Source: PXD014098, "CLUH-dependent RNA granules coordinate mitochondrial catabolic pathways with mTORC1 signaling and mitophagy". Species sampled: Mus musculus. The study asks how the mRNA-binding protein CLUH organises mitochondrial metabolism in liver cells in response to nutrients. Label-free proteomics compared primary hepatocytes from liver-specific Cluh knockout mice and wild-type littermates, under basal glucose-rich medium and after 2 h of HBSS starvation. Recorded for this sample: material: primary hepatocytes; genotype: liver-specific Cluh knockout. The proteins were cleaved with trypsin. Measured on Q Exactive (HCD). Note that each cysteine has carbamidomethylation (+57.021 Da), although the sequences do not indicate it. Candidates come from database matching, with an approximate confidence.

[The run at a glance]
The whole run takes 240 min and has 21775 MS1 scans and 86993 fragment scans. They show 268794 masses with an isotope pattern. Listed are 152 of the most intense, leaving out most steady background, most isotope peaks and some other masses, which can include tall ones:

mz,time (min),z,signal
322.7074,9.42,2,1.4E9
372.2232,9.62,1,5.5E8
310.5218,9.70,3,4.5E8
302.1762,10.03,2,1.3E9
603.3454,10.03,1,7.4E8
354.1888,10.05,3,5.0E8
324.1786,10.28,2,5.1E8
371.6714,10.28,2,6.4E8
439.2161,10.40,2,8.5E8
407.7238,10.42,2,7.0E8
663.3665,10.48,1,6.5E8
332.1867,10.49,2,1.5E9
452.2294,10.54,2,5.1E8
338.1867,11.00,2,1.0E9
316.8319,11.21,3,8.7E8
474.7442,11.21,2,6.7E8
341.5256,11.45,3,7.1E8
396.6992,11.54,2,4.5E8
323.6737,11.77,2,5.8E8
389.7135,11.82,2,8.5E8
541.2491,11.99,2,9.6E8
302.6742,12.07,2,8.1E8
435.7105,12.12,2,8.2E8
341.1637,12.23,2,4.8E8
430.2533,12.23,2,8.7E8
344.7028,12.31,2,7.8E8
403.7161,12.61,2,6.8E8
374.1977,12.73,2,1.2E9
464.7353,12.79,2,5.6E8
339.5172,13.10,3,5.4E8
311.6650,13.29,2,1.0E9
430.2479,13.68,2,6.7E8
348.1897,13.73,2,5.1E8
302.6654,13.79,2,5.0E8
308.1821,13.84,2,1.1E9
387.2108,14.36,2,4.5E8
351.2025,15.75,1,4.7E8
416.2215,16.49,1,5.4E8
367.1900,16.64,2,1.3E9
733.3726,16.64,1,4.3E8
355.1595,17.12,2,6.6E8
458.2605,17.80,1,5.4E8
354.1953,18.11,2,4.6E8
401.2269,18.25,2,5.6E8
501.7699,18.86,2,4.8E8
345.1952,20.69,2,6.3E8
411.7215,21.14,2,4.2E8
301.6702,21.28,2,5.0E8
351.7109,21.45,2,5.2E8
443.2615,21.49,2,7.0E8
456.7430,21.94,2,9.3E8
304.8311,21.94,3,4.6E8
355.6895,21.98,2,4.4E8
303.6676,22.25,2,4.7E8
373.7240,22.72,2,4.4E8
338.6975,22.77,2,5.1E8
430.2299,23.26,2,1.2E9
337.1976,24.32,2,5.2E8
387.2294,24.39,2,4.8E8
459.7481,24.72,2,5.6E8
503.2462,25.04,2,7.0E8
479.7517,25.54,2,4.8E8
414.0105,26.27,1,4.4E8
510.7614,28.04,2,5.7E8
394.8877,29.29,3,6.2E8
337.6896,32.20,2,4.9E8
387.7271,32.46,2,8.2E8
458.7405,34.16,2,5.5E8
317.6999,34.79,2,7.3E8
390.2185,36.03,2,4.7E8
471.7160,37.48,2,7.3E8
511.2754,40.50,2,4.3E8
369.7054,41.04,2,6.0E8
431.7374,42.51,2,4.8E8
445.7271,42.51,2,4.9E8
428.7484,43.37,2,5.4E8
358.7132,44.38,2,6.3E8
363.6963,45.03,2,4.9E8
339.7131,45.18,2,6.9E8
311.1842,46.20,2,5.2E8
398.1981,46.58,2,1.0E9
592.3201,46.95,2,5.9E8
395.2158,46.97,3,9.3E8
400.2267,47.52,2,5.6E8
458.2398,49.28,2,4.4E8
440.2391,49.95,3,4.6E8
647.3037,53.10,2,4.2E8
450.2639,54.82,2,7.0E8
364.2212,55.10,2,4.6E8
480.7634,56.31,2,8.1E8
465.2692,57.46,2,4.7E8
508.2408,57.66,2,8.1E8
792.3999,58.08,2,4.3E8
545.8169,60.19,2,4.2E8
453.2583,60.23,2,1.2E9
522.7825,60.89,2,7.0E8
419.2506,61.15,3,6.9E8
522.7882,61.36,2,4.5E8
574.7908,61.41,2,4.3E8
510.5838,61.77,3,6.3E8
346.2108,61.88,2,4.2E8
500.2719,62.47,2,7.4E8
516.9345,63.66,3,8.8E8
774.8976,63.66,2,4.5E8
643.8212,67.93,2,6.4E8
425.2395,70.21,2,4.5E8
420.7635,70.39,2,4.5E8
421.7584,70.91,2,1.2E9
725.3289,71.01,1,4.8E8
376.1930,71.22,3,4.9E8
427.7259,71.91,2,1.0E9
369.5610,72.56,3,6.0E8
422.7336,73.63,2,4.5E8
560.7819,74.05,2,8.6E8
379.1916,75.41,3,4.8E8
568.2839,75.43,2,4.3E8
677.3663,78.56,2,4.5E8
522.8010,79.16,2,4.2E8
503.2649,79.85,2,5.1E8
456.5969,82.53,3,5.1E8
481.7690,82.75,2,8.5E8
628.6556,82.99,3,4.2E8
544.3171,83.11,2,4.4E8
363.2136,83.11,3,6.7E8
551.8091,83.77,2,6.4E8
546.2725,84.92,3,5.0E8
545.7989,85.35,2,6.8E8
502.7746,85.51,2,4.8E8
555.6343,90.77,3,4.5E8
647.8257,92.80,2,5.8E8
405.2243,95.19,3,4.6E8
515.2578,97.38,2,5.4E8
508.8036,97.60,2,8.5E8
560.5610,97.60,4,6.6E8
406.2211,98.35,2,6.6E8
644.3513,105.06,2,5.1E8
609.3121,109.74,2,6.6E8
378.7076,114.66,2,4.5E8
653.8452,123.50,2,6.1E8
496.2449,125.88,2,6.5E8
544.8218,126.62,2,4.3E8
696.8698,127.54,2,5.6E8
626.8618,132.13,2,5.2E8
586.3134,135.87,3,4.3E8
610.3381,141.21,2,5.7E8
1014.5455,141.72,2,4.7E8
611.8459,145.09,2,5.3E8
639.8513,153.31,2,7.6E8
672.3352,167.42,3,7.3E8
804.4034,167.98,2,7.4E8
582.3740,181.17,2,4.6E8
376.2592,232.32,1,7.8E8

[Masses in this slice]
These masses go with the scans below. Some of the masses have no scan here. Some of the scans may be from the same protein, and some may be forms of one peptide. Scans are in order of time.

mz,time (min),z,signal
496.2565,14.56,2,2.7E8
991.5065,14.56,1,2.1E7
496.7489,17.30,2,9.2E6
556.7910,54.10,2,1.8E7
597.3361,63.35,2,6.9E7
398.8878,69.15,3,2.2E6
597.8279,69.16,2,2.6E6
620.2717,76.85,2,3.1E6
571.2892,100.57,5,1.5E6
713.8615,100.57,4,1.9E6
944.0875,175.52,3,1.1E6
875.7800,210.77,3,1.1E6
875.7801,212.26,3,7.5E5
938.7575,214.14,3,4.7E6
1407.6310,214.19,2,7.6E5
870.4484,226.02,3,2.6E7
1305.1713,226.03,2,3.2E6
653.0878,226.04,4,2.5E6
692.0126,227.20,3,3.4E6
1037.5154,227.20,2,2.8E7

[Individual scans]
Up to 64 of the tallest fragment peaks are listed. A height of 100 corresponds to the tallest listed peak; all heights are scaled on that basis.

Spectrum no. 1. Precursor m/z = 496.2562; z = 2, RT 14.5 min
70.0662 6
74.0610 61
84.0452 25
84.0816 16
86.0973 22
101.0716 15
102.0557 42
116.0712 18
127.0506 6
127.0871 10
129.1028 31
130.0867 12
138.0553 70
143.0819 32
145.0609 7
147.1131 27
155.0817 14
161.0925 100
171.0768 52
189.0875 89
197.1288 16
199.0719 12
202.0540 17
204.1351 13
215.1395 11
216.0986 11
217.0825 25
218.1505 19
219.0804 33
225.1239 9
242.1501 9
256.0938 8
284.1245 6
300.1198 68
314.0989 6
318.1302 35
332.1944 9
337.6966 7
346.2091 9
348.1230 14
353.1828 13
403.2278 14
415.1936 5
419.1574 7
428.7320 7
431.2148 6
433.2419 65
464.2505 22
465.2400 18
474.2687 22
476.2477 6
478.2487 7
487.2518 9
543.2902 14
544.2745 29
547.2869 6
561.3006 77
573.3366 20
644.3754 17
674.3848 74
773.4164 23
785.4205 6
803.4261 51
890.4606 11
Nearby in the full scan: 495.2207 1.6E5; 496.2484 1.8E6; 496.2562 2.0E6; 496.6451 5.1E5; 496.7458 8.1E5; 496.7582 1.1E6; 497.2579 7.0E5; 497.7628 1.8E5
Fragment ions:
mz,ion
147.1131,y1 +K
218.1505,y2 +A
346.2091,y3 +Q
433.2419,y4 +S
561.3006,y5 +Q
674.3848,y6 +I
337.6966,y6^2
803.4261,y7 +E
890.4606,y8 +S
189.0875,b2 +TS
318.1302,b3 +E
431.2148,b4 +I
129.1028,y1-H2O
130.0867,y1-NH3
543.2902,y5-H2O
544.2745,y5-NH3
785.4205,y7-H2O
171.0768,b2-H2O
300.1198,b3-H2O
74.0610,a1
161.0925,a2
487.2518,p-H2O^2
199.0719,int(SE-H2O)
216.0986,int(QS)
217.0825,int(SE)
242.1501,int(IQ)
415.1936,int(QSQA)
84.0452,imm(E-H2O)
84.0816,imm(K-NH3)
86.0973,imm(L/I)
101.0716,imm(Q)
102.0557,imm(E)
Candidate: TSEIQSQAK
Confidence: secure
Lower-ranked matches: n/a

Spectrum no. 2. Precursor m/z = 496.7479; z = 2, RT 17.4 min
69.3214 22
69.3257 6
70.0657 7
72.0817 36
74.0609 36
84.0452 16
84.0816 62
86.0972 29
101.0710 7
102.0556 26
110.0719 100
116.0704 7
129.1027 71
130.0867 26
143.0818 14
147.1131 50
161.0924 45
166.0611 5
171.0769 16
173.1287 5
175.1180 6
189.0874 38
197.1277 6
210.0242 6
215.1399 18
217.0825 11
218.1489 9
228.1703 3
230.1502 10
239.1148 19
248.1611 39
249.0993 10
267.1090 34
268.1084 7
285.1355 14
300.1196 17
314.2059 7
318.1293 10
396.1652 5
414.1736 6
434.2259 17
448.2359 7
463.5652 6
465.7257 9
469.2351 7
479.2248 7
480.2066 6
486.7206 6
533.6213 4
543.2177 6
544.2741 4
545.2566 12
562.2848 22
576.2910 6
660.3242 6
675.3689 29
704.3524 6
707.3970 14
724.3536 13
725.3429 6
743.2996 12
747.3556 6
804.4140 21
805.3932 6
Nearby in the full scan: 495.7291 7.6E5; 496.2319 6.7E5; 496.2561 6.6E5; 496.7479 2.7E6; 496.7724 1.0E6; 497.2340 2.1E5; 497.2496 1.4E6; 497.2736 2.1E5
Relative to scan 1, the neutral mass is about 0.98 Da heavier. Shared peaks include that scan's b2, b3, y1 and y2. Moved by the same mass: scan 1's y4 to 434.2259, y5 to 562.2848, y6 to 675.3689, y7 to 804.4140.
Fragment ions:
mz,ion
147.1131,y1 +K
218.1489,y2 +A
434.2259,y4 +SQ[Deamidated]
562.2848,y5 +Q
675.3689,y6 +I
804.4140,y7 +E
189.0874,b2 +TS
318.1293,b3 +E
129.1027,y1-H2O
130.0867,y1-NH3
544.2741,y5-H2O
545.2566,y5-NH3
171.0769,b2-H2O
300.1196,b3-H2O
74.0609,a1
161.0924,a2
84.0452,imm(E-H2O)
84.0816,imm(K-NH3)
86.0972,imm(L/I)
101.0710,imm(Q)
102.0556,imm(E)
Candidate: TSEIQSQ[Deamidated]AK
Confidence: probable
Lower-ranked matches: n/a

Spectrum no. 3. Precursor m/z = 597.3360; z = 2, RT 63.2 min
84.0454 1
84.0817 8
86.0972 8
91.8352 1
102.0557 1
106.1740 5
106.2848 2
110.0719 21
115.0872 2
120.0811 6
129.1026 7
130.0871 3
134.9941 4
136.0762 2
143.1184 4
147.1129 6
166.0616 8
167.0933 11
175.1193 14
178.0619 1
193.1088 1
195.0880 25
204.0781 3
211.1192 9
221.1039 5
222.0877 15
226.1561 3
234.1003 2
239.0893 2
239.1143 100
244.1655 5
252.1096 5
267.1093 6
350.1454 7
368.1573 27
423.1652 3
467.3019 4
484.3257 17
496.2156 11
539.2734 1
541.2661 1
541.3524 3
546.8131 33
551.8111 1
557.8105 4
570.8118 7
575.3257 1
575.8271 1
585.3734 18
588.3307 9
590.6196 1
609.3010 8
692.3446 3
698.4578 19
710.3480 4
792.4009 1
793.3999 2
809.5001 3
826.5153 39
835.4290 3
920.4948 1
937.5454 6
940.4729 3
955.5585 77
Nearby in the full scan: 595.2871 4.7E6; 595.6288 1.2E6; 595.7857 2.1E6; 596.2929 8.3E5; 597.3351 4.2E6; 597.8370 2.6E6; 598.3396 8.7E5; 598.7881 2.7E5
Fragment ions:
mz,ion
175.1193,y1 +R
484.3257,y4 +PLV
585.3734,y5 +T
698.4578,y6 +L
826.5153,y7 +Q
955.5585,y8 +E
546.8131,y9^2 +H
239.1143,b2 +TH
368.1573,b3 +E
496.2156,b4 +Q
609.3010,b5 +L
710.3480,b6 +T
467.3019,y4-NH3
937.5454,y8-H2O
221.1039,b2-H2O
350.1454,b3-H2O
692.3446,b6-H2O
211.1192,a2
588.3307,p-H2O^2
267.1093,int(HE)
84.0454,imm(E-H2O)
86.0972,imm(L/I)
102.0557,imm(E)
110.0719,imm(H)
Candidate: THEQLTPLVR
Confidence: secure
Lower-ranked matches: n/a

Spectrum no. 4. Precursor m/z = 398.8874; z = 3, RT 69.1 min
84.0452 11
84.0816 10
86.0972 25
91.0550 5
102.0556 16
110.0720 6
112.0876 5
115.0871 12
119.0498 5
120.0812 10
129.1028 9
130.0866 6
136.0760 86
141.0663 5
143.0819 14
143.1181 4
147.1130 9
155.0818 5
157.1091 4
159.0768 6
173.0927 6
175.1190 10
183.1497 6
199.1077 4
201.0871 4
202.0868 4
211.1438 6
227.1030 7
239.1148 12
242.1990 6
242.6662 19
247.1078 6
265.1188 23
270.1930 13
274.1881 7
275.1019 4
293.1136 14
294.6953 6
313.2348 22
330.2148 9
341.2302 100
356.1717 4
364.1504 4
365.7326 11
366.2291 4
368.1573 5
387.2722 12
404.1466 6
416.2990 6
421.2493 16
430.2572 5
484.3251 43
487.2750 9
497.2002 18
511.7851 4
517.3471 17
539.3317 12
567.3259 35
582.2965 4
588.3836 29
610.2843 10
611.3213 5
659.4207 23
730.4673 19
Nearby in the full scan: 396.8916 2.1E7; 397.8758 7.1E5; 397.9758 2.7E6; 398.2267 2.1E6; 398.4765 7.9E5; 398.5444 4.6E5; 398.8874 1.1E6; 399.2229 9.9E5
Against scan 3, the neutral mass is about 0.98 Da heavier. The peaks in common include that scan's b2, b3, y1 and y4. Moved by the same mass: that scan's b4 to 497.2002, b5 to 610.2843.
Fragment ions:
mz,ion
175.1190,y1 +R
274.1881,y2 +V
387.2722,y3 +L
484.3251,y4 +P
242.6662,y4^2
239.1148,b2 +TH
368.1573,b3 +E
497.2002,b4 +Q[Deamidated]
610.2843,b5 +L
356.1717,b6^2 +T
157.1091,y1-H2O
84.0452,imm(E-H2O)
86.0972,imm(L/I)
102.0556,imm(E)
110.0720,imm(H)
112.0876,imm(R-NH3)
Candidate: THEQ[Deamidated]LTPLVR
Confidence: secure
Lower-ranked matches: n/a

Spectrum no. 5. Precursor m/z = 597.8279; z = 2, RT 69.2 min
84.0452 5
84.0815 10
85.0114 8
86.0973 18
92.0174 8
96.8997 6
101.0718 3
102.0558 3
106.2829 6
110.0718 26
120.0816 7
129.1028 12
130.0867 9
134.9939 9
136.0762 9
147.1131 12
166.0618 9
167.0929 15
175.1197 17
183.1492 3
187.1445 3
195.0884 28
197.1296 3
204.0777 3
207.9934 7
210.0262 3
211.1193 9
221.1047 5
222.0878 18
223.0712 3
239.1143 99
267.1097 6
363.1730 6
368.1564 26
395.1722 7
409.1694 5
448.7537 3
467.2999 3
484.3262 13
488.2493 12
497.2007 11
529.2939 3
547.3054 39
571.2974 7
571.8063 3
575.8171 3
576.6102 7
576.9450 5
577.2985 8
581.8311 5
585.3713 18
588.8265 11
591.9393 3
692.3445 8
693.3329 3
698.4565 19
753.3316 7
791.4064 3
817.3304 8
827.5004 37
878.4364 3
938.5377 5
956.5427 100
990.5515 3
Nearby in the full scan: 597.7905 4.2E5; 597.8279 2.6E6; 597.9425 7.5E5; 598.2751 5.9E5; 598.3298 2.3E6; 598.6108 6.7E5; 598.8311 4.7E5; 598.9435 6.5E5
The same neutral mass as scan 4, at another charge and at about the same time. The peaks in common include scan 4's b2, b3, b4, y1 and y4.
Fragment ions:
mz,ion
175.1197,y1 +R
484.3262,y4 +PLV
585.3713,y5 +T
698.4565,y6 +L
827.5004,y7 +Q[Deamidated]
956.5427,y8 +E
547.3054,y9^2 +H
239.1143,b2 +TH
368.1564,b3 +E
497.2007,b4 +Q[Deamidated]
467.2999,y4-NH3
938.5377,y8-H2O
221.1047,b2-H2O
211.1193,a2
588.8265,p-H2O^2
267.1097,int(HE)
84.0452,imm(E-H2O)
86.0973,imm(L/I)
102.0558,imm(E)
110.0718,imm(H)
Candidate: THEQ[Deamidated]LTPLVR
Confidence: secure
Lower-ranked matches: n/a

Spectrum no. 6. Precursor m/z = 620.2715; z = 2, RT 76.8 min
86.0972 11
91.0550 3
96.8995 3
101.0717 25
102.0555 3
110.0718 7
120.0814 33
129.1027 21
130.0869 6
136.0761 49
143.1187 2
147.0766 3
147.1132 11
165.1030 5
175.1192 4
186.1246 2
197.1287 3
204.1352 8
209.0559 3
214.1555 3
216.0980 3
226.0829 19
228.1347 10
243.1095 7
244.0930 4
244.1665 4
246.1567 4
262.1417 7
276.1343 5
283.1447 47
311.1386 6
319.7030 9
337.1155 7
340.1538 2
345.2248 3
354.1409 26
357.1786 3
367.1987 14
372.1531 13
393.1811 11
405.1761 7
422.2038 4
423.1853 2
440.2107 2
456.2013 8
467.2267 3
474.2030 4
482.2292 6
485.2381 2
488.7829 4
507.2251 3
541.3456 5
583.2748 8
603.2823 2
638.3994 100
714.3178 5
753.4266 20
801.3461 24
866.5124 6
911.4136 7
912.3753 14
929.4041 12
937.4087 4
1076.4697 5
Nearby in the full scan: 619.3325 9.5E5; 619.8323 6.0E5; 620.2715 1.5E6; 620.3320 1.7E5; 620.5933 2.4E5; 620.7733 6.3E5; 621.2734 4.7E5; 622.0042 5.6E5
Fragment ions:
mz,ion
147.1132,y1 +K
204.1352,y2 +G
367.1987,y3 +Y
482.2292,y4 +D
583.2748,y5 +T
714.3178,y6 +M
801.3461,y7 +S
929.4041,y8 +Q
1076.4697,y9 +F
311.1386,b2 +YF
129.1027,y1-H2O
130.0869,y1-NH3
186.1246,y2-H2O
912.3753,y8-NH3
456.2013,y8-H2O^2
283.1447,a2
101.0717,imm(Q)
120.0814,imm(F)
136.0761,imm(Y)
Candidate: YFQSMTDYGK
Confidence: secure
Lower-ranked matches: n/a

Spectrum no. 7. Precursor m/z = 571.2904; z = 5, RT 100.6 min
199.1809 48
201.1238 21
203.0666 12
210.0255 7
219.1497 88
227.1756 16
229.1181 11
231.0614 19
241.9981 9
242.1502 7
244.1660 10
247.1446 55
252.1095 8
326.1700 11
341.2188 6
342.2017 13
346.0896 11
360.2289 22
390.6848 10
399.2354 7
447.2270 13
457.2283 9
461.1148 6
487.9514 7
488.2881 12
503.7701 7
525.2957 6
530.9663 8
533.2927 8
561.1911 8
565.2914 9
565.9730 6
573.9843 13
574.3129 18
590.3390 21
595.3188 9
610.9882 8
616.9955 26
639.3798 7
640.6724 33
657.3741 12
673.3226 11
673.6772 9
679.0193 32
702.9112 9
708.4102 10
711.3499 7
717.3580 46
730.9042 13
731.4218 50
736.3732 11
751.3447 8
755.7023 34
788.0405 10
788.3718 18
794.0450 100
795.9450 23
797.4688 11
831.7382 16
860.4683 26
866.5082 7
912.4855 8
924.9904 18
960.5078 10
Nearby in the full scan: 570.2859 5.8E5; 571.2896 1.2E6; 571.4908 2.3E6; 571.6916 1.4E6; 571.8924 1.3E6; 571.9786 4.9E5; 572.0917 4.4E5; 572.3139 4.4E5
Fragment ions:
mz,ion
590.3390,y13^2
702.9112,y15^2 +PK
731.4218,y16^2 +G
487.9514,y16^3
795.9450,y17^2 +E
530.9663,y17^3
860.4683,y18^2 +E
573.9843,y18^3
924.9904,y19^2 +E
616.9955,y19^3
960.5078,y20^2 +A
640.6724,y20^3
679.0193,y21^3 +D
717.3580,y22^3 +D
755.7023,y23^3 +D
794.0450,y24^3 +D
831.7382,y25^3 +L
247.1446,b2 +FV
360.2289,b3 +L
219.1497,a2
199.1809,int(LL-CO)
201.1238,int(LD-CO)
203.0666,int(DD-CO)
227.1756,int(LL)
229.1181,int(LD)
231.0614,int(DD)
342.2017,int(LLD)
346.0896,int(DDD)
457.2283,int(LLDD)
461.1148,int(DDDD)
488.2881,y16^3 iso1
Candidate: FVLLDDDDAEEEGPKPGLGGRRPGGAGK
Confidence: probable
Lower-ranked matches: n/a

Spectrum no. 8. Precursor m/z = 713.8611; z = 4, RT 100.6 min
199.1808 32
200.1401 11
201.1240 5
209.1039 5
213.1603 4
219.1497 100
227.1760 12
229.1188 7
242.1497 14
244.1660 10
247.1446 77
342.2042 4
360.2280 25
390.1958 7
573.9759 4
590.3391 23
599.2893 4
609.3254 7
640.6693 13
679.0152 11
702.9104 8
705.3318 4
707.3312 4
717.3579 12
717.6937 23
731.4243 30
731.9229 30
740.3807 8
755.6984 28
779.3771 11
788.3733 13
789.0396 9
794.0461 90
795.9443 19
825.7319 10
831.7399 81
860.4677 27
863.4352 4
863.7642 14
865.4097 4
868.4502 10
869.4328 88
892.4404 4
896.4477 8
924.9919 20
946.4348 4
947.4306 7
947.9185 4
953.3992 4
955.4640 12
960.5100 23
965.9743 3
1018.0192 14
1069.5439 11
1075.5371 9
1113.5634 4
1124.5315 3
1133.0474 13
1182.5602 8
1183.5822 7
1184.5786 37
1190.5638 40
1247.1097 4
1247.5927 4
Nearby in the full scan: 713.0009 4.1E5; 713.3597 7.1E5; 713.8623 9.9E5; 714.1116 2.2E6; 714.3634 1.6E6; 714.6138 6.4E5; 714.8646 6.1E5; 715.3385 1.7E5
The same neutral mass as scan 7, at another charge and at about the same time. Recurring here: scan 7's y19^2, y20^2, y20^3, y21^3, y22^3, y23^3, y24^3 and y25^3.
Fragment ions:
mz,ion
590.3391,y13^2
702.9104,y15^2 +PK
731.4243,y16^2 +G
795.9443,y17^2 +E
860.4677,y18^2 +E
573.9759,y18^3
924.9919,y19^2 +E
960.5100,y20^2 +A
640.6693,y20^3
1018.0192,y21^2 +D
679.0152,y21^3
1075.5371,y22^2 +D
717.3579,y22^3
1133.0474,y23^2 +D
755.6984,y23^3
1190.5638,y24^2 +D
794.0461,y24^3
1247.1097,y25^2 +L
831.7399,y25^3
869.4328,y26^3 +L
247.1446,b2 +FV
360.2280,b3 +L
1124.5315,y23-NH3^2
219.1497,a2
199.1808,int(LL-CO)
201.1240,int(LD-CO)
213.1603,int(VL)
227.1760,int(LL)
229.1188,int(LD)
342.2042,int(LLD)
717.6937,y22^3 iso1
731.9229,y16^2 iso1
Candidate: FVLLDDDDAEEEGPKPGLGGRRPGGAGK
Confidence: probable
Lower-ranked matches: n/a

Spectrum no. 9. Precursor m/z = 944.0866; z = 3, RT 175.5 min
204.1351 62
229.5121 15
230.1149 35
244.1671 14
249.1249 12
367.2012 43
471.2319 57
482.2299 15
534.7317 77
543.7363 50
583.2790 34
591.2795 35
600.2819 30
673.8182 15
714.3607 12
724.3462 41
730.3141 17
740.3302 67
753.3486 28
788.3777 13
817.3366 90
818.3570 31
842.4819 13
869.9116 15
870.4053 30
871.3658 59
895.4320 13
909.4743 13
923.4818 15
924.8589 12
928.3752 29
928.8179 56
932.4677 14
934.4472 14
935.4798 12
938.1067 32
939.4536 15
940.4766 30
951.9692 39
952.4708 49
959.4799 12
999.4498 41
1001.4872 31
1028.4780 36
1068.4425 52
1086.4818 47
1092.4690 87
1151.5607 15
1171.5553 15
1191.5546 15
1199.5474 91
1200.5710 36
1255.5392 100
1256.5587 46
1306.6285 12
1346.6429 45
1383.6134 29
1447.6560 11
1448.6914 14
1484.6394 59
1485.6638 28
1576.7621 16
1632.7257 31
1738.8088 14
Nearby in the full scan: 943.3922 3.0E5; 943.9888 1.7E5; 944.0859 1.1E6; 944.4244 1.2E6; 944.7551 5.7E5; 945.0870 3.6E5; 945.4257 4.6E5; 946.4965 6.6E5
Against scan 6, the neutral mass is about 1590.71 Da heavier. Shared peaks include that scan's y2, y3, y4 and y5.
Fragment ions:
mz,ion
204.1351,y2 +GK
367.2012,y3 +Y
482.2299,y4 +D
583.2790,y5 +T
730.3141,y6 +M[Oxidation]
817.3366,y7 +S
1092.4690,y9 +FQ
1255.5392,y10 +Y
1383.6134,y11 +Q
1484.6394,y12 +T
471.2319,b4
740.3302,b7 +GPD
871.3658,b8 +M
999.4498,b9 +Q
1086.4818,b10 +S
543.7363,b10^2
1199.5474,b11 +L
600.2819,b11^2
1346.6429,b12 +F
673.8182,b12^2
1447.6560,b13 +T
724.3462,b13^2
788.3777,b14^2 +Q
1738.8088,b15 +Y
869.9116,b15^2
753.3486,y7-CH4SO
928.3752,y8-NH3
1028.4780,y9-CH4SO
1068.4425,b10-H2O
534.7317,b10-H2O^2
591.2795,b11-H2O^2
934.4472,b16-H2O^2
1171.5553,a11
938.1067,p-H2O^3
230.1149,int(TQ)
249.1249,int(FT)
870.4053,b15^2 iso1
Candidate: RQADGPDMQSLFTQYFQSM[Oxidation]TDYGK
Confidence: secure
Lower-ranked matches: n/a

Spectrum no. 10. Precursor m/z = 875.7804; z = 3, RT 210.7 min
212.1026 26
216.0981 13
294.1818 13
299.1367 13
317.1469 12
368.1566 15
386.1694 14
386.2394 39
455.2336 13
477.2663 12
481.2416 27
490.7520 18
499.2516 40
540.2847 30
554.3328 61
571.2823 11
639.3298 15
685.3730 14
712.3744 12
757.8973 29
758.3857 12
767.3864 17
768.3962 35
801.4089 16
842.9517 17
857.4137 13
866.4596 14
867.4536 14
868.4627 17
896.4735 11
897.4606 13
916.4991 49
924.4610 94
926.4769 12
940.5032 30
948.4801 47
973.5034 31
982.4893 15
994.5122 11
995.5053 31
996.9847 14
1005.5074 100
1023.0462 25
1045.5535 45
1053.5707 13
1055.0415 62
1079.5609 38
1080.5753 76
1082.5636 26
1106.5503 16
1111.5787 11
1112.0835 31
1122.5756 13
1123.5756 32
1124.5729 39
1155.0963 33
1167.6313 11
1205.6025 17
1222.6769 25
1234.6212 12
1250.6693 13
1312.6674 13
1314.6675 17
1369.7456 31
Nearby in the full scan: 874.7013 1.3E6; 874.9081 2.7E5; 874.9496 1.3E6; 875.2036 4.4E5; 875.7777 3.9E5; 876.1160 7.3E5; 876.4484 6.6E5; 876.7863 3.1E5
Fragment ions:
mz,ion
386.2394,y4
554.3328,y6 +PA
940.5032,y9 +EEK
1167.6313,y11 +NL
1314.6675,y12 +M[Oxidation]
757.8973,y14^2 +SL
801.4089,y15^2 +S
948.4801,y17^2 +FF
1005.5074,y18^2 +N
1055.0415,y19^2 +V
1111.5787,y20^2 +L
1155.0963,y21^2 +S
1205.6025,y22^2 +T
216.0981,b3 +SAG
317.1469,b4 +T
1250.6693,y12-CH4SO
973.5034,y18-CH4SO^2
996.9847,y18-NH3^2
299.1367,b4-H2O
386.1694,b5-H2O
499.2516,b6-H2O
712.3744,b8-H2O
Candidate: SAGTSLVNFFSSLM[Oxidation]NLEEKPAPAAK
Confidence: secure
Lower-ranked matches: n/a

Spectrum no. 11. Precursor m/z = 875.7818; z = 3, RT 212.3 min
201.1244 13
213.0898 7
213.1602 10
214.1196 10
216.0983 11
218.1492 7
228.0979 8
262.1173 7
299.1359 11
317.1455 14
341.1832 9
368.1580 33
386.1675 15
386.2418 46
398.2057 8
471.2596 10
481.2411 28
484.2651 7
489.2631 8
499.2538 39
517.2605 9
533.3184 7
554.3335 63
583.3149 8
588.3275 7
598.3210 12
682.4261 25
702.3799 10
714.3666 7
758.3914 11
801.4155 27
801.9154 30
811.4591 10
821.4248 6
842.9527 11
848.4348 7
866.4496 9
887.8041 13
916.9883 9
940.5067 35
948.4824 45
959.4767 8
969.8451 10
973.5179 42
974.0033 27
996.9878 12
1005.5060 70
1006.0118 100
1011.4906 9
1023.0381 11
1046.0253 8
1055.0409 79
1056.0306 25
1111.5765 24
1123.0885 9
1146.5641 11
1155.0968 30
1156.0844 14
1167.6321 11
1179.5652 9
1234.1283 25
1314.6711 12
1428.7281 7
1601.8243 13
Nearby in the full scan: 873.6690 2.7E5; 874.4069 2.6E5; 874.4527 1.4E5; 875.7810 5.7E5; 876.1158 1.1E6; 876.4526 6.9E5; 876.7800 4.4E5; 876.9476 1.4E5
Same precursor as scan 10, but 2 min later. Shared peaks include that scan's y11, y12, y15^2, y17^2, y18^2, y19^2, y20^2 and y21^2.
Fragment ions:
mz,ion
218.1492,y2 +AK
386.2418,y4 +PA
554.3335,y6 +PA
682.4261,y7 +K
811.4591,y8 +E
940.5067,y9 +E
1167.6321,y11 +NL
1314.6711,y12 +M[Oxidation]
1601.8243,y15 +SSL
801.4155,y15^2
948.4824,y17^2 +FF
1005.5060,y18^2 +N
1055.0409,y19^2 +V
1111.5765,y20^2 +L
1155.0968,y21^2 +S
1234.1283,y23^2 +GT
216.0983,b3 +SAG
317.1455,b4 +T
517.2605,b6 +SL
201.1244,y2-NH3
996.9878,y18-NH3^2
1023.0381,y19-CH4SO^2
1046.0253,y19-H2O^2
299.1359,b4-H2O
386.1675,b5-H2O
499.2538,b6-H2O
598.3210,b7-H2O
489.2631,a6
213.1602,int(LV)
214.1196,int(VN)
262.1173,int(NF)
801.9154,y15^2 iso1
1006.0118,y18^2 iso1
Candidate: SAGTSLVNFFSSLM[Oxidation]NLEEKPAPAAK
Confidence: secure
Lower-ranked matches: n/a

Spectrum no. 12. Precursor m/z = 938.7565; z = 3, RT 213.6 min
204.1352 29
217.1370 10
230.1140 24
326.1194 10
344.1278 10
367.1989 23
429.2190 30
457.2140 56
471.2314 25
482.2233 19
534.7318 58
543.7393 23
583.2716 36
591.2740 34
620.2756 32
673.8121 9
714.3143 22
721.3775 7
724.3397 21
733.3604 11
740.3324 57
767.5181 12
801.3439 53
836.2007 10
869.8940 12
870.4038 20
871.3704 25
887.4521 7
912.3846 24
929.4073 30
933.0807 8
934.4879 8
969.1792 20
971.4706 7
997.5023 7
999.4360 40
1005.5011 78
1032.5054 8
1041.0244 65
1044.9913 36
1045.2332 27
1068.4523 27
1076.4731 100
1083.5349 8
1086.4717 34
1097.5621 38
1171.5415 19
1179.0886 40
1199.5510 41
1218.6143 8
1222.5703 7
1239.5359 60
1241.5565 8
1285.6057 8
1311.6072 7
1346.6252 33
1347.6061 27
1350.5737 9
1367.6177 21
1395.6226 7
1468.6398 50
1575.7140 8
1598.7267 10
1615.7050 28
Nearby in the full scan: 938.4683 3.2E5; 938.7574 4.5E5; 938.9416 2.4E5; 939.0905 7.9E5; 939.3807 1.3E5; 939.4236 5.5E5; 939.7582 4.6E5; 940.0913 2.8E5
Against scan 9, the neutral mass is about 15.99 Da lighter. Shared peaks include that scan's b12, b12^2, b13^2, b15^2, y2, y3, y4 and y5. Moved by the same mass: scan 9's y6 to 714.3143, y7 to 801.3439, y9 to 1076.4731, y10 to 1239.5359, y11 to 1367.6177.
Fragment ions:
mz,ion
204.1352,y2 +GK
367.1989,y3 +Y
482.2233,y4 +D
583.2716,y5 +T
714.3143,y6 +M
801.3439,y7 +S
929.4073,y8 +Q
1076.4731,y9 +F
1239.5359,y10 +Y
620.2756,y10^2
1367.6177,y11 +Q
1468.6398,y12 +T
1615.7050,y13 +F
471.2314,b4
740.3324,b7 +GPD
871.3704,b8 +M
999.4360,b9 +Q
1086.4717,b10 +S
543.7393,b10^2
1199.5510,b11 +L
1346.6252,b12 +F
673.8121,b12^2
724.3397,b13^2 +T
1575.7140,b14 +Q
869.8940,b15^2 +Y
912.3846,y8-NH3
1350.5737,y11-NH3
1068.4523,b10-H2O
534.7318,b10-H2O^2
591.2740,b11-H2O^2
933.0807,p-NH3^3
230.1140,int(TQ)
344.1278,int(PDM)
Candidate: RQADGPDMQSLFTQYFQSMTDYGK
Confidence: secure
Lower-ranked matches: n/a

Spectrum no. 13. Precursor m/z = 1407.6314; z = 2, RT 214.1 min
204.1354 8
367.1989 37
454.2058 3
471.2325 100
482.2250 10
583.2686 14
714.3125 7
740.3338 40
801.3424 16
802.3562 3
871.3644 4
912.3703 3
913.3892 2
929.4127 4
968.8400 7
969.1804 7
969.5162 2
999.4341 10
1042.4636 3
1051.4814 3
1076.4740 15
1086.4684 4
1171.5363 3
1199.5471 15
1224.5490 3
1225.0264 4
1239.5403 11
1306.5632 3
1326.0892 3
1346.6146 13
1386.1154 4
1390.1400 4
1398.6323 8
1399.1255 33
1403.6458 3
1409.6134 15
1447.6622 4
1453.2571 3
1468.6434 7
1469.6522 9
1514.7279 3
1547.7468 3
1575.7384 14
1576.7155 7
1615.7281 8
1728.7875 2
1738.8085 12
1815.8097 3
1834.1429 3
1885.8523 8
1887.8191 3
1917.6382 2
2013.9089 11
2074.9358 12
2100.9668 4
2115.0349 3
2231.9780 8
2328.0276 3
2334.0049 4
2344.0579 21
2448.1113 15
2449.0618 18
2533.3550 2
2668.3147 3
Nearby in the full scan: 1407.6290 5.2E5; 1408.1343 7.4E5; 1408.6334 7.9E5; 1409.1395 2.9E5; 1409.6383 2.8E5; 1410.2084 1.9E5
The same neutral mass as scan 12, at another charge. The peaks in common include that scan's y5, y6, y7, y8, y9, y10, y12 and y13.
Fragment ions:
mz,ion
204.1354,y2 +GK
367.1989,y3 +Y
482.2250,y4 +D
583.2686,y5 +T
714.3125,y6 +M
801.3424,y7 +S
929.4127,y8 +Q
1076.4740,y9 +F
1239.5403,y10 +Y
1468.6434,y12 +TQ
1615.7281,y13 +F
1728.7875,y14 +L
1815.8097,y15 +S
2074.9358,y17 +MQ
2344.0579,y20 +GPD
471.2325,b4
740.3338,b7 +GPD
871.3644,b8 +M
999.4341,b9 +Q
1086.4684,b10 +S
1199.5471,b11 +L
1346.6146,b12 +F
1447.6622,b13 +T
1575.7384,b14 +Q
1738.8085,b15 +Y
1885.8523,b16 +F
2013.9089,b17 +Q
2100.9668,b18 +S
2231.9780,b19 +M
1224.5490,b21^2 +TD
912.3703,y8-NH3
454.2058,b4-NH3
1042.4636,b18-NH3^2
1398.6323,p-H2O^2
1399.1255,p-NH3^2
1469.6522,y12 iso1
Candidate: RQADGPDMQSLFTQYFQSMTDYGK
Confidence: secure
Lower-ranked matches: n/a

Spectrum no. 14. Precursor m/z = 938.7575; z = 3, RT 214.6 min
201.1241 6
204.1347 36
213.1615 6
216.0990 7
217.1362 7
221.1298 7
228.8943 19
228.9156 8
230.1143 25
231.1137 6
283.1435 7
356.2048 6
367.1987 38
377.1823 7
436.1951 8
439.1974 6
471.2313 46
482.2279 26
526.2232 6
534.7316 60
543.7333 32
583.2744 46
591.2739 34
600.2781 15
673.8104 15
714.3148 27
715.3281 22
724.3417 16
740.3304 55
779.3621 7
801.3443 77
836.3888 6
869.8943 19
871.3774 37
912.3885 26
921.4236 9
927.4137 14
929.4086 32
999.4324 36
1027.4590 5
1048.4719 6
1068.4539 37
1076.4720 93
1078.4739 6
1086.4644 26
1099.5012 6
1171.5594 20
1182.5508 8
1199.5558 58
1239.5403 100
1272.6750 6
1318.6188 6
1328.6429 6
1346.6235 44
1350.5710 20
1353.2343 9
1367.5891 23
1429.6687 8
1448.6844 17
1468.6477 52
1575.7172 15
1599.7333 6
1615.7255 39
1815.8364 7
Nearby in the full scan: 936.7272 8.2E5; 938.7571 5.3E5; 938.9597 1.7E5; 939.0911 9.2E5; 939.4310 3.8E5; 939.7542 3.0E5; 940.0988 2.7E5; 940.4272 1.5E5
Same neutral mass as scan 13, in a different charge state. Recurring here: scan 13's y6, y7, y8, y9, y10, y12, y13 and y15.
Fragment ions:
mz,ion
204.1347,y2 +GK
367.1987,y3 +Y
482.2279,y4 +D
583.2744,y5 +T
714.3148,y6 +M
801.3443,y7 +S
929.4086,y8 +Q
1076.4720,y9 +F
1239.5403,y10 +Y
1367.5891,y11 +Q
1468.6477,y12 +T
1615.7255,y13 +F
1815.8364,y15 +SL
356.2048,b3 +RQA
471.2313,b4 +D
740.3304,b7 +GPD
871.3774,b8 +M
436.1951,b8^2
999.4324,b9 +Q
1086.4644,b10 +S
543.7333,b10^2
1199.5558,b11 +L
600.2781,b11^2
1346.6235,b12 +F
673.8104,b12^2
724.3417,b13^2 +T
1575.7172,b14 +Q
869.8943,b15^2 +Y
912.3885,y8-NH3
1350.5710,y11-NH3
1068.4539,b10-H2O
534.7316,b10-H2O^2
591.2739,b11-H2O^2
1429.6687,b13-H2O
715.3281,b13-H2O^2
779.3621,b14-H2O^2
1171.5594,a11
1318.6188,a12
201.1241,int(SL)
216.0990,int(QS)
230.1143,int(TQ)
377.1823,int(FTQ)
439.1974,int(QYF)
Candidate: RQADGPDMQSLFTQYFQSMTDYGK
Confidence: secure
Lower-ranked matches: n/a

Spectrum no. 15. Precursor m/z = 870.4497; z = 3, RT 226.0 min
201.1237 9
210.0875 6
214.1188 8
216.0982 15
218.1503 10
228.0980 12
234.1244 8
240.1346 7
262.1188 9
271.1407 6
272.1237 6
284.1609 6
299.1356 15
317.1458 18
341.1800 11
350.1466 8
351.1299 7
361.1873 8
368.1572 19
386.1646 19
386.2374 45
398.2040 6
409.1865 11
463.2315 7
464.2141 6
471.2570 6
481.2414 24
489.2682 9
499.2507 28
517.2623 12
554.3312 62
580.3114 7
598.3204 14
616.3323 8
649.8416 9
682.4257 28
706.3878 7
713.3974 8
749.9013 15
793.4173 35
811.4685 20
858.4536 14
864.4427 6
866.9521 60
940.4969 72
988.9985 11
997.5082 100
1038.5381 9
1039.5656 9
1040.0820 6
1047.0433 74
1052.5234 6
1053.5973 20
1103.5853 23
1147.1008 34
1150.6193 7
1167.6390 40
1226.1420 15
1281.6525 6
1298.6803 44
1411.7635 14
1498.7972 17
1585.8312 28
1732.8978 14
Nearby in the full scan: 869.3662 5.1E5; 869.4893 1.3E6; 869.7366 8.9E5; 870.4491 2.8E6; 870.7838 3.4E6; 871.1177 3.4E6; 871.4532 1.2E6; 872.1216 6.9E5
Compared with scan 10, this peptide measures about 15.99 Da lighter. The peaks in common include scan 10's b3, b4, y4, y6 and y11. Shifted by that mass, divided by the ion's charge: that scan's y12 to 1298.6803, y14^2 to 749.9013, y15^2 to 793.4173, y18^2 to 997.5082, y19^2 to 1047.0433.
Fragment ions:
mz,ion
218.1503,y2 +AK
386.2374,y4 +PA
554.3312,y6 +PA
682.4257,y7 +K
811.4685,y8 +E
1053.5973,y10 +LE
1167.6390,y11 +N
1298.6803,y12 +M
649.8416,y12^2
1411.7635,y13 +L
706.3878,y13^2
1498.7972,y14 +S
749.9013,y14^2
1585.8312,y15 +S
793.4173,y15^2
1732.8978,y16 +F
866.9521,y16^2
997.5082,y18^2 +NF
1047.0433,y19^2 +V
1103.5853,y20^2 +L
1147.1008,y21^2 +S
1226.1420,y23^2 +GT
216.0982,b3 +SAG
317.1458,b4 +T
517.2623,b6 +SL
616.3323,b7 +V
201.1237,y2-NH3
1150.6193,y11-NH3
1281.6525,y12-NH3
988.9985,y18-NH3^2
1038.5381,y19-NH3^2
299.1356,b4-H2O
386.1646,b5-H2O
499.2507,b6-H2O
598.3204,b7-H2O
489.2682,a6
864.4427,p-H2O^3
214.1188,int(VN)
234.1244,int(NF-CO)
240.1346,int(APA)
262.1188,int(NF)
361.1873,int(VNF)
409.1865,int(NFF)
Candidate: SAGTSLVNFFSSLMNLEEKPAPAAK
Confidence: secure
Lower-ranked matches: n/a

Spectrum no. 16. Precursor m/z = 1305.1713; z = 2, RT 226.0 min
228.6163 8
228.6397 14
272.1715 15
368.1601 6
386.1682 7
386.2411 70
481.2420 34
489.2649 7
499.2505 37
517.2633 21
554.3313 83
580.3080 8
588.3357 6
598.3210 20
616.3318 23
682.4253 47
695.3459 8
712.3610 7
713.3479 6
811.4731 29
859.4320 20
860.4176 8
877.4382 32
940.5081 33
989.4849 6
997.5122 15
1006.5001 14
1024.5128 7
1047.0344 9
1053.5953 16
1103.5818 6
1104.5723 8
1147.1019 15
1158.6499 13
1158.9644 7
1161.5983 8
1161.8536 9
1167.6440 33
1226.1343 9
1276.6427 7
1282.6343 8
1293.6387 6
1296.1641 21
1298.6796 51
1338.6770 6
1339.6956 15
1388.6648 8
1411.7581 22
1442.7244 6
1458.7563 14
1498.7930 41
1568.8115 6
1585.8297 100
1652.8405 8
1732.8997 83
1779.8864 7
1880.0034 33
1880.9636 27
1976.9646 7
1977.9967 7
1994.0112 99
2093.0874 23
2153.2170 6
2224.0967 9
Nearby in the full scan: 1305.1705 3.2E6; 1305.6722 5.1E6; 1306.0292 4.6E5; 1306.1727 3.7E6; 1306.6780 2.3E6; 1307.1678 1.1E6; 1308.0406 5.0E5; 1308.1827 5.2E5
The same neutral mass as scan 15, at another charge and at about the same time. Recurring here: that scan's y14, y15, y16, y18^2, y19^2, y20^2, y21^2 and y23^2.
Fragment ions:
mz,ion
386.2411,y4
554.3313,y6 +PA
682.4253,y7 +K
811.4731,y8 +E
940.5081,y9 +E
1053.5953,y10 +L
1167.6440,y11 +N
1298.6796,y12 +M
1411.7581,y13 +L
1498.7930,y14 +S
1585.8297,y15 +S
1732.8997,y16 +F
1994.0112,y18 +NF
997.5122,y18^2
2093.0874,y19 +V
1047.0344,y19^2
1103.5818,y20^2 +L
1147.1019,y21^2 +S
1226.1343,y23^2 +GT
517.2633,b6
616.3318,b7 +V
877.4382,b9 +NF
1024.5128,b10 +F
2224.0967,b21
1568.8115,y15-NH3
1976.9646,y18-NH3
386.1682,b5-H2O
499.2505,b6-H2O
598.3210,b7-H2O
712.3610,b8-H2O
713.3479,b8-NH3
859.4320,b9-H2O
860.4176,b9-NH3
1006.5001,b10-H2O
1293.6387,b13-H2O
489.2649,a6
588.3357,a7
1296.1641,p-H2O^2
Candidate: SAGTSLVNFFSSLMNLEEKPAPAAK
Confidence: secure
Lower-ranked matches: n/a

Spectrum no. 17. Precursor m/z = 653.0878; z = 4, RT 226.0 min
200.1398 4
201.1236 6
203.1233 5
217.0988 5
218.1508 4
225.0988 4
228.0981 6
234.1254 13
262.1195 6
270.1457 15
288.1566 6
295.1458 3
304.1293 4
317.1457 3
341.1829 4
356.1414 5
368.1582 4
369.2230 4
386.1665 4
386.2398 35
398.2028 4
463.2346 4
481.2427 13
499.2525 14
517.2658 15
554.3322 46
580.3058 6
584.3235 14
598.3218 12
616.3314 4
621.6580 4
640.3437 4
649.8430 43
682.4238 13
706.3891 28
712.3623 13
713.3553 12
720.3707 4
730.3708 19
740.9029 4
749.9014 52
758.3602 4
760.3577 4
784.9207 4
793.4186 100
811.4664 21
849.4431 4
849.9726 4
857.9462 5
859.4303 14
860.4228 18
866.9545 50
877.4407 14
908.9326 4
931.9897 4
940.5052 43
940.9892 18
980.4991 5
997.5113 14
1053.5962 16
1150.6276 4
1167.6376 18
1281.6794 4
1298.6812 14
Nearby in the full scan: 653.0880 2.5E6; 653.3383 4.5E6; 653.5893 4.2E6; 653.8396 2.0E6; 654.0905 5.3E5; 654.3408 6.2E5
The same neutral mass as scan 15, in a different charge state and at about the same time. Recurring here: scan 15's y11, y12, y12^2, y13^2, y14^2, y15^2, y16^2 and y18^2.
Fragment ions:
mz,ion
218.1508,y2 +AK
386.2398,y4 +PA
554.3322,y6 +PA
682.4238,y7 +K
811.4664,y8 +E
940.5052,y9 +E
1053.5962,y10 +L
1167.6376,y11 +N
584.3235,y11^2
1298.6812,y12 +M
649.8430,y12^2
706.3891,y13^2 +L
749.9014,y14^2 +S
793.4186,y15^2 +S
866.9545,y16^2 +F
997.5113,y18^2 +NF
317.1457,b4
517.2658,b6 +SL
616.3314,b7 +V
730.3708,b8 +N
877.4407,b9 +F
200.1398,y2-H2O
201.1236,y2-NH3
1150.6276,y11-NH3
740.9029,y14-H2O^2
857.9462,y16-H2O^2
386.1665,b5-H2O
499.2525,b6-H2O
598.3218,b7-H2O
712.3623,b8-H2O
713.3553,b8-NH3
859.4303,b9-H2O
860.4228,b9-NH3
849.4431,a9
234.1254,int(NF-CO)
262.1195,int(NF)
270.1457,int(SSL-H2O)
288.1566,int(SSL)
295.1458,int(FF)
Candidate: SAGTSLVNFFSSLMNLEEKPAPAAK
Confidence: secure
Lower-ranked matches: n/a

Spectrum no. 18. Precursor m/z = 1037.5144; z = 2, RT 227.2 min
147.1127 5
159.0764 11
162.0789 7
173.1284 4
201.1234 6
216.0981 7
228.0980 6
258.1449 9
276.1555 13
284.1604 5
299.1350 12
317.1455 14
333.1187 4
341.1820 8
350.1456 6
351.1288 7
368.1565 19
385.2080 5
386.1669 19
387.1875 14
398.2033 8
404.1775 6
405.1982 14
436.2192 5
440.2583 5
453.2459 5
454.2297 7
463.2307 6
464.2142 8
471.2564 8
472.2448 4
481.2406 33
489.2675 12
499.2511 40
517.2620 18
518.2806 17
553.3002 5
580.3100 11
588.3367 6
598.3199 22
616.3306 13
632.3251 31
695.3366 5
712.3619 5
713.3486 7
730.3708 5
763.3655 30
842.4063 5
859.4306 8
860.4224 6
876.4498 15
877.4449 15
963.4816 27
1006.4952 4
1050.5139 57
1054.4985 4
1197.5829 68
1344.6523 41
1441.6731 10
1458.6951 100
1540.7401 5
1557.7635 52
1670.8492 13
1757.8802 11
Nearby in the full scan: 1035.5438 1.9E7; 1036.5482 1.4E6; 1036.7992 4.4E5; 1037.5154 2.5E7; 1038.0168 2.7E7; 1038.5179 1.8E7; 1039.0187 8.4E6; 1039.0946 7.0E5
Relative to scan 17, the neutral mass is about 535.31 Da lighter. The peaks in common include that scan's b4, b6, b7, b8 and b9. Moved by the same mass: that scan's y7 to 147.1127 (y1 here), y8 to 276.1555 (y2 here), y9 to 405.1982 (y3 here), y10 to 518.2806 (y4 here), y11 to 632.3251 (y5 here).
Fragment ions:
mz,ion
147.1127,y1 +K
276.1555,y2 +E
405.1982,y3 +E
518.2806,y4 +L
632.3251,y5 +N
763.3655,y6 +M
876.4498,y7 +L
963.4816,y8 +S
1050.5139,y9 +S
1197.5829,y10 +F
1344.6523,y11 +F
1458.6951,y12 +N
1557.7635,y13 +V
1670.8492,y14 +L
1757.8802,y15 +S
159.0764,b2 +SA
216.0981,b3 +G
317.1455,b4 +T
404.1775,b5 +S
517.2620,b6 +L
616.3306,b7 +V
730.3708,b8 +N
877.4449,b9 +F
258.1449,y2-H2O
387.1875,y3-H2O
1441.6731,y12-NH3
1540.7401,y13-NH3
299.1350,b4-H2O
386.1669,b5-H2O
499.2511,b6-H2O
598.3199,b7-H2O
712.3619,b8-H2O
713.3486,b8-NH3
859.4306,b9-H2O
860.4224,b9-NH3
1006.4952,b10-H2O
489.2675,a6
588.3367,a7
173.1284,int(SL-CO)
201.1234,int(SL)
Candidate: SAGTSLVNFFSSLMNLEEK
Confidence: secure
Lower-ranked matches: n/a

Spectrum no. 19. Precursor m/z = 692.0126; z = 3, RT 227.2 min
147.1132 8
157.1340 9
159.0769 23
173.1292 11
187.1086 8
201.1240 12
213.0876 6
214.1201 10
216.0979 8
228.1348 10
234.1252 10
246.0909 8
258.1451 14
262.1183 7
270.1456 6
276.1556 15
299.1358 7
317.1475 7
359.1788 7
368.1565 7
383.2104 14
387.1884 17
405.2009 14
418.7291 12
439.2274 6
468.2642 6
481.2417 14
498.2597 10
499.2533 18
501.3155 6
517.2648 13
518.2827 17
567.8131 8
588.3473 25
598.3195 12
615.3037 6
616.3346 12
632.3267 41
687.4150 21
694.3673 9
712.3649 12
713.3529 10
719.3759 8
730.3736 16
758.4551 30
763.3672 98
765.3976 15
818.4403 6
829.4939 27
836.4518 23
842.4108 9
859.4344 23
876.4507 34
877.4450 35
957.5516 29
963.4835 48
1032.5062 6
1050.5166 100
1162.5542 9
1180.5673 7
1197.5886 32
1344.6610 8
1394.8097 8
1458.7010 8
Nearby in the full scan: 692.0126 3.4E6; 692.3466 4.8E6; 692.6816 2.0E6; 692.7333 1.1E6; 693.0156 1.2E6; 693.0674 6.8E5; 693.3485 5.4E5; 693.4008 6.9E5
The same neutral mass as scan 18, at another charge and at about the same time. Shared peaks include that scan's y5, y6, y7, y8, y9, y10, y11 and y12.
Fragment ions:
mz,ion
147.1132,y1 +K
276.1556,y2 +E
405.2009,y3 +E
518.2827,y4 +L
632.3267,y5 +N
763.3672,y6 +M
876.4507,y7 +L
963.4835,y8 +S
1050.5166,y9 +S
1197.5886,y10 +F
1344.6610,y11 +F
1458.7010,y12 +N
159.0769,b2 +SA
216.0979,b3 +G
317.1475,b4 +T
517.2648,b6 +SL
616.3346,b7 +V
730.3736,b8 +N
877.4450,b9 +F
258.1451,y2-H2O
387.1884,y3-H2O
615.3037,y5-NH3
1032.5062,y9-H2O
299.1358,b4-H2O
499.2533,b6-H2O
598.3195,b7-H2O
712.3649,b8-H2O
713.3529,b8-NH3
859.4344,b9-H2O
1180.5673,b12-H2O
173.1292,int(SL-CO)
201.1240,int(SL)
214.1201,int(VN)
228.1348,int(NL)
234.1252,int(NF-CO)
246.0909,int(MN)
262.1183,int(NF)
359.1788,int(LMN)
Candidate: SAGTSLVNFFSSLMNLEEK
Confidence: secure
Lower-ranked matches: n/a

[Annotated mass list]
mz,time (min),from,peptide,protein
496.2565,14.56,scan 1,TSEIQSQAK,Apoa2
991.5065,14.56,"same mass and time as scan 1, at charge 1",TSEIQSQAK,Apoa2
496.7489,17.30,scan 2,TSEIQSQ[Deamidated]AK,Apoa2
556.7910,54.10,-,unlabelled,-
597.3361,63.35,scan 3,THEQLTPLVR,Apoa2
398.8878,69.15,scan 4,THEQ[Deamidated]LTPLVR,Apoa2
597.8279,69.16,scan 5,THEQ[Deamidated]LTPLVR,Apoa2
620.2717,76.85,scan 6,YFQSMTDYGK,Apoa2
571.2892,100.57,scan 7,FVLLDDDDAEEEGPKPGLGGRRPGGAGK,Tcf25
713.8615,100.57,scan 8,FVLLDDDDAEEEGPKPGLGGRRPGGAGK,Tcf25
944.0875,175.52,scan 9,RQADGPDMQSLFTQYFQSM[Oxidation]TDYGK,Apoa2
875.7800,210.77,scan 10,SAGTSLVNFFSSLM[Oxidation]NLEEKPAPAAK,Apoa2
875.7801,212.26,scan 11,SAGTSLVNFFSSLM[Oxidation]NLEEKPAPAAK,Apoa2
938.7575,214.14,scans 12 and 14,RQADGPDMQSLFTQYFQSMTDYGK,Apoa2
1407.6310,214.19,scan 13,RQADGPDMQSLFTQYFQSMTDYGK,Apoa2
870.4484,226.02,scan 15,SAGTSLVNFFSSLMNLEEKPAPAAK,Apoa2
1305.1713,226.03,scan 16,SAGTSLVNFFSSLMNLEEKPAPAAK,Apoa2
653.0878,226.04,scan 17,SAGTSLVNFFSSLMNLEEKPAPAAK,Apoa2
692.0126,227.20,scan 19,SAGTSLVNFFSSLMNLEEK,Apoa2
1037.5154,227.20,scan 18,SAGTSLVNFFSSLMNLEEK,Apoa2

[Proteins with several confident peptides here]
- Scans 1, 2, 3, 4, 5, 6, 9, 10, 11, 12, 13, 14, 15, 16, 17, 18 and 19: 6 peptides of Apolipoprotein A-II (Apoa2, P09813). These scans cover residues 23-46, 54-62 and 68-102 of its 102 residues.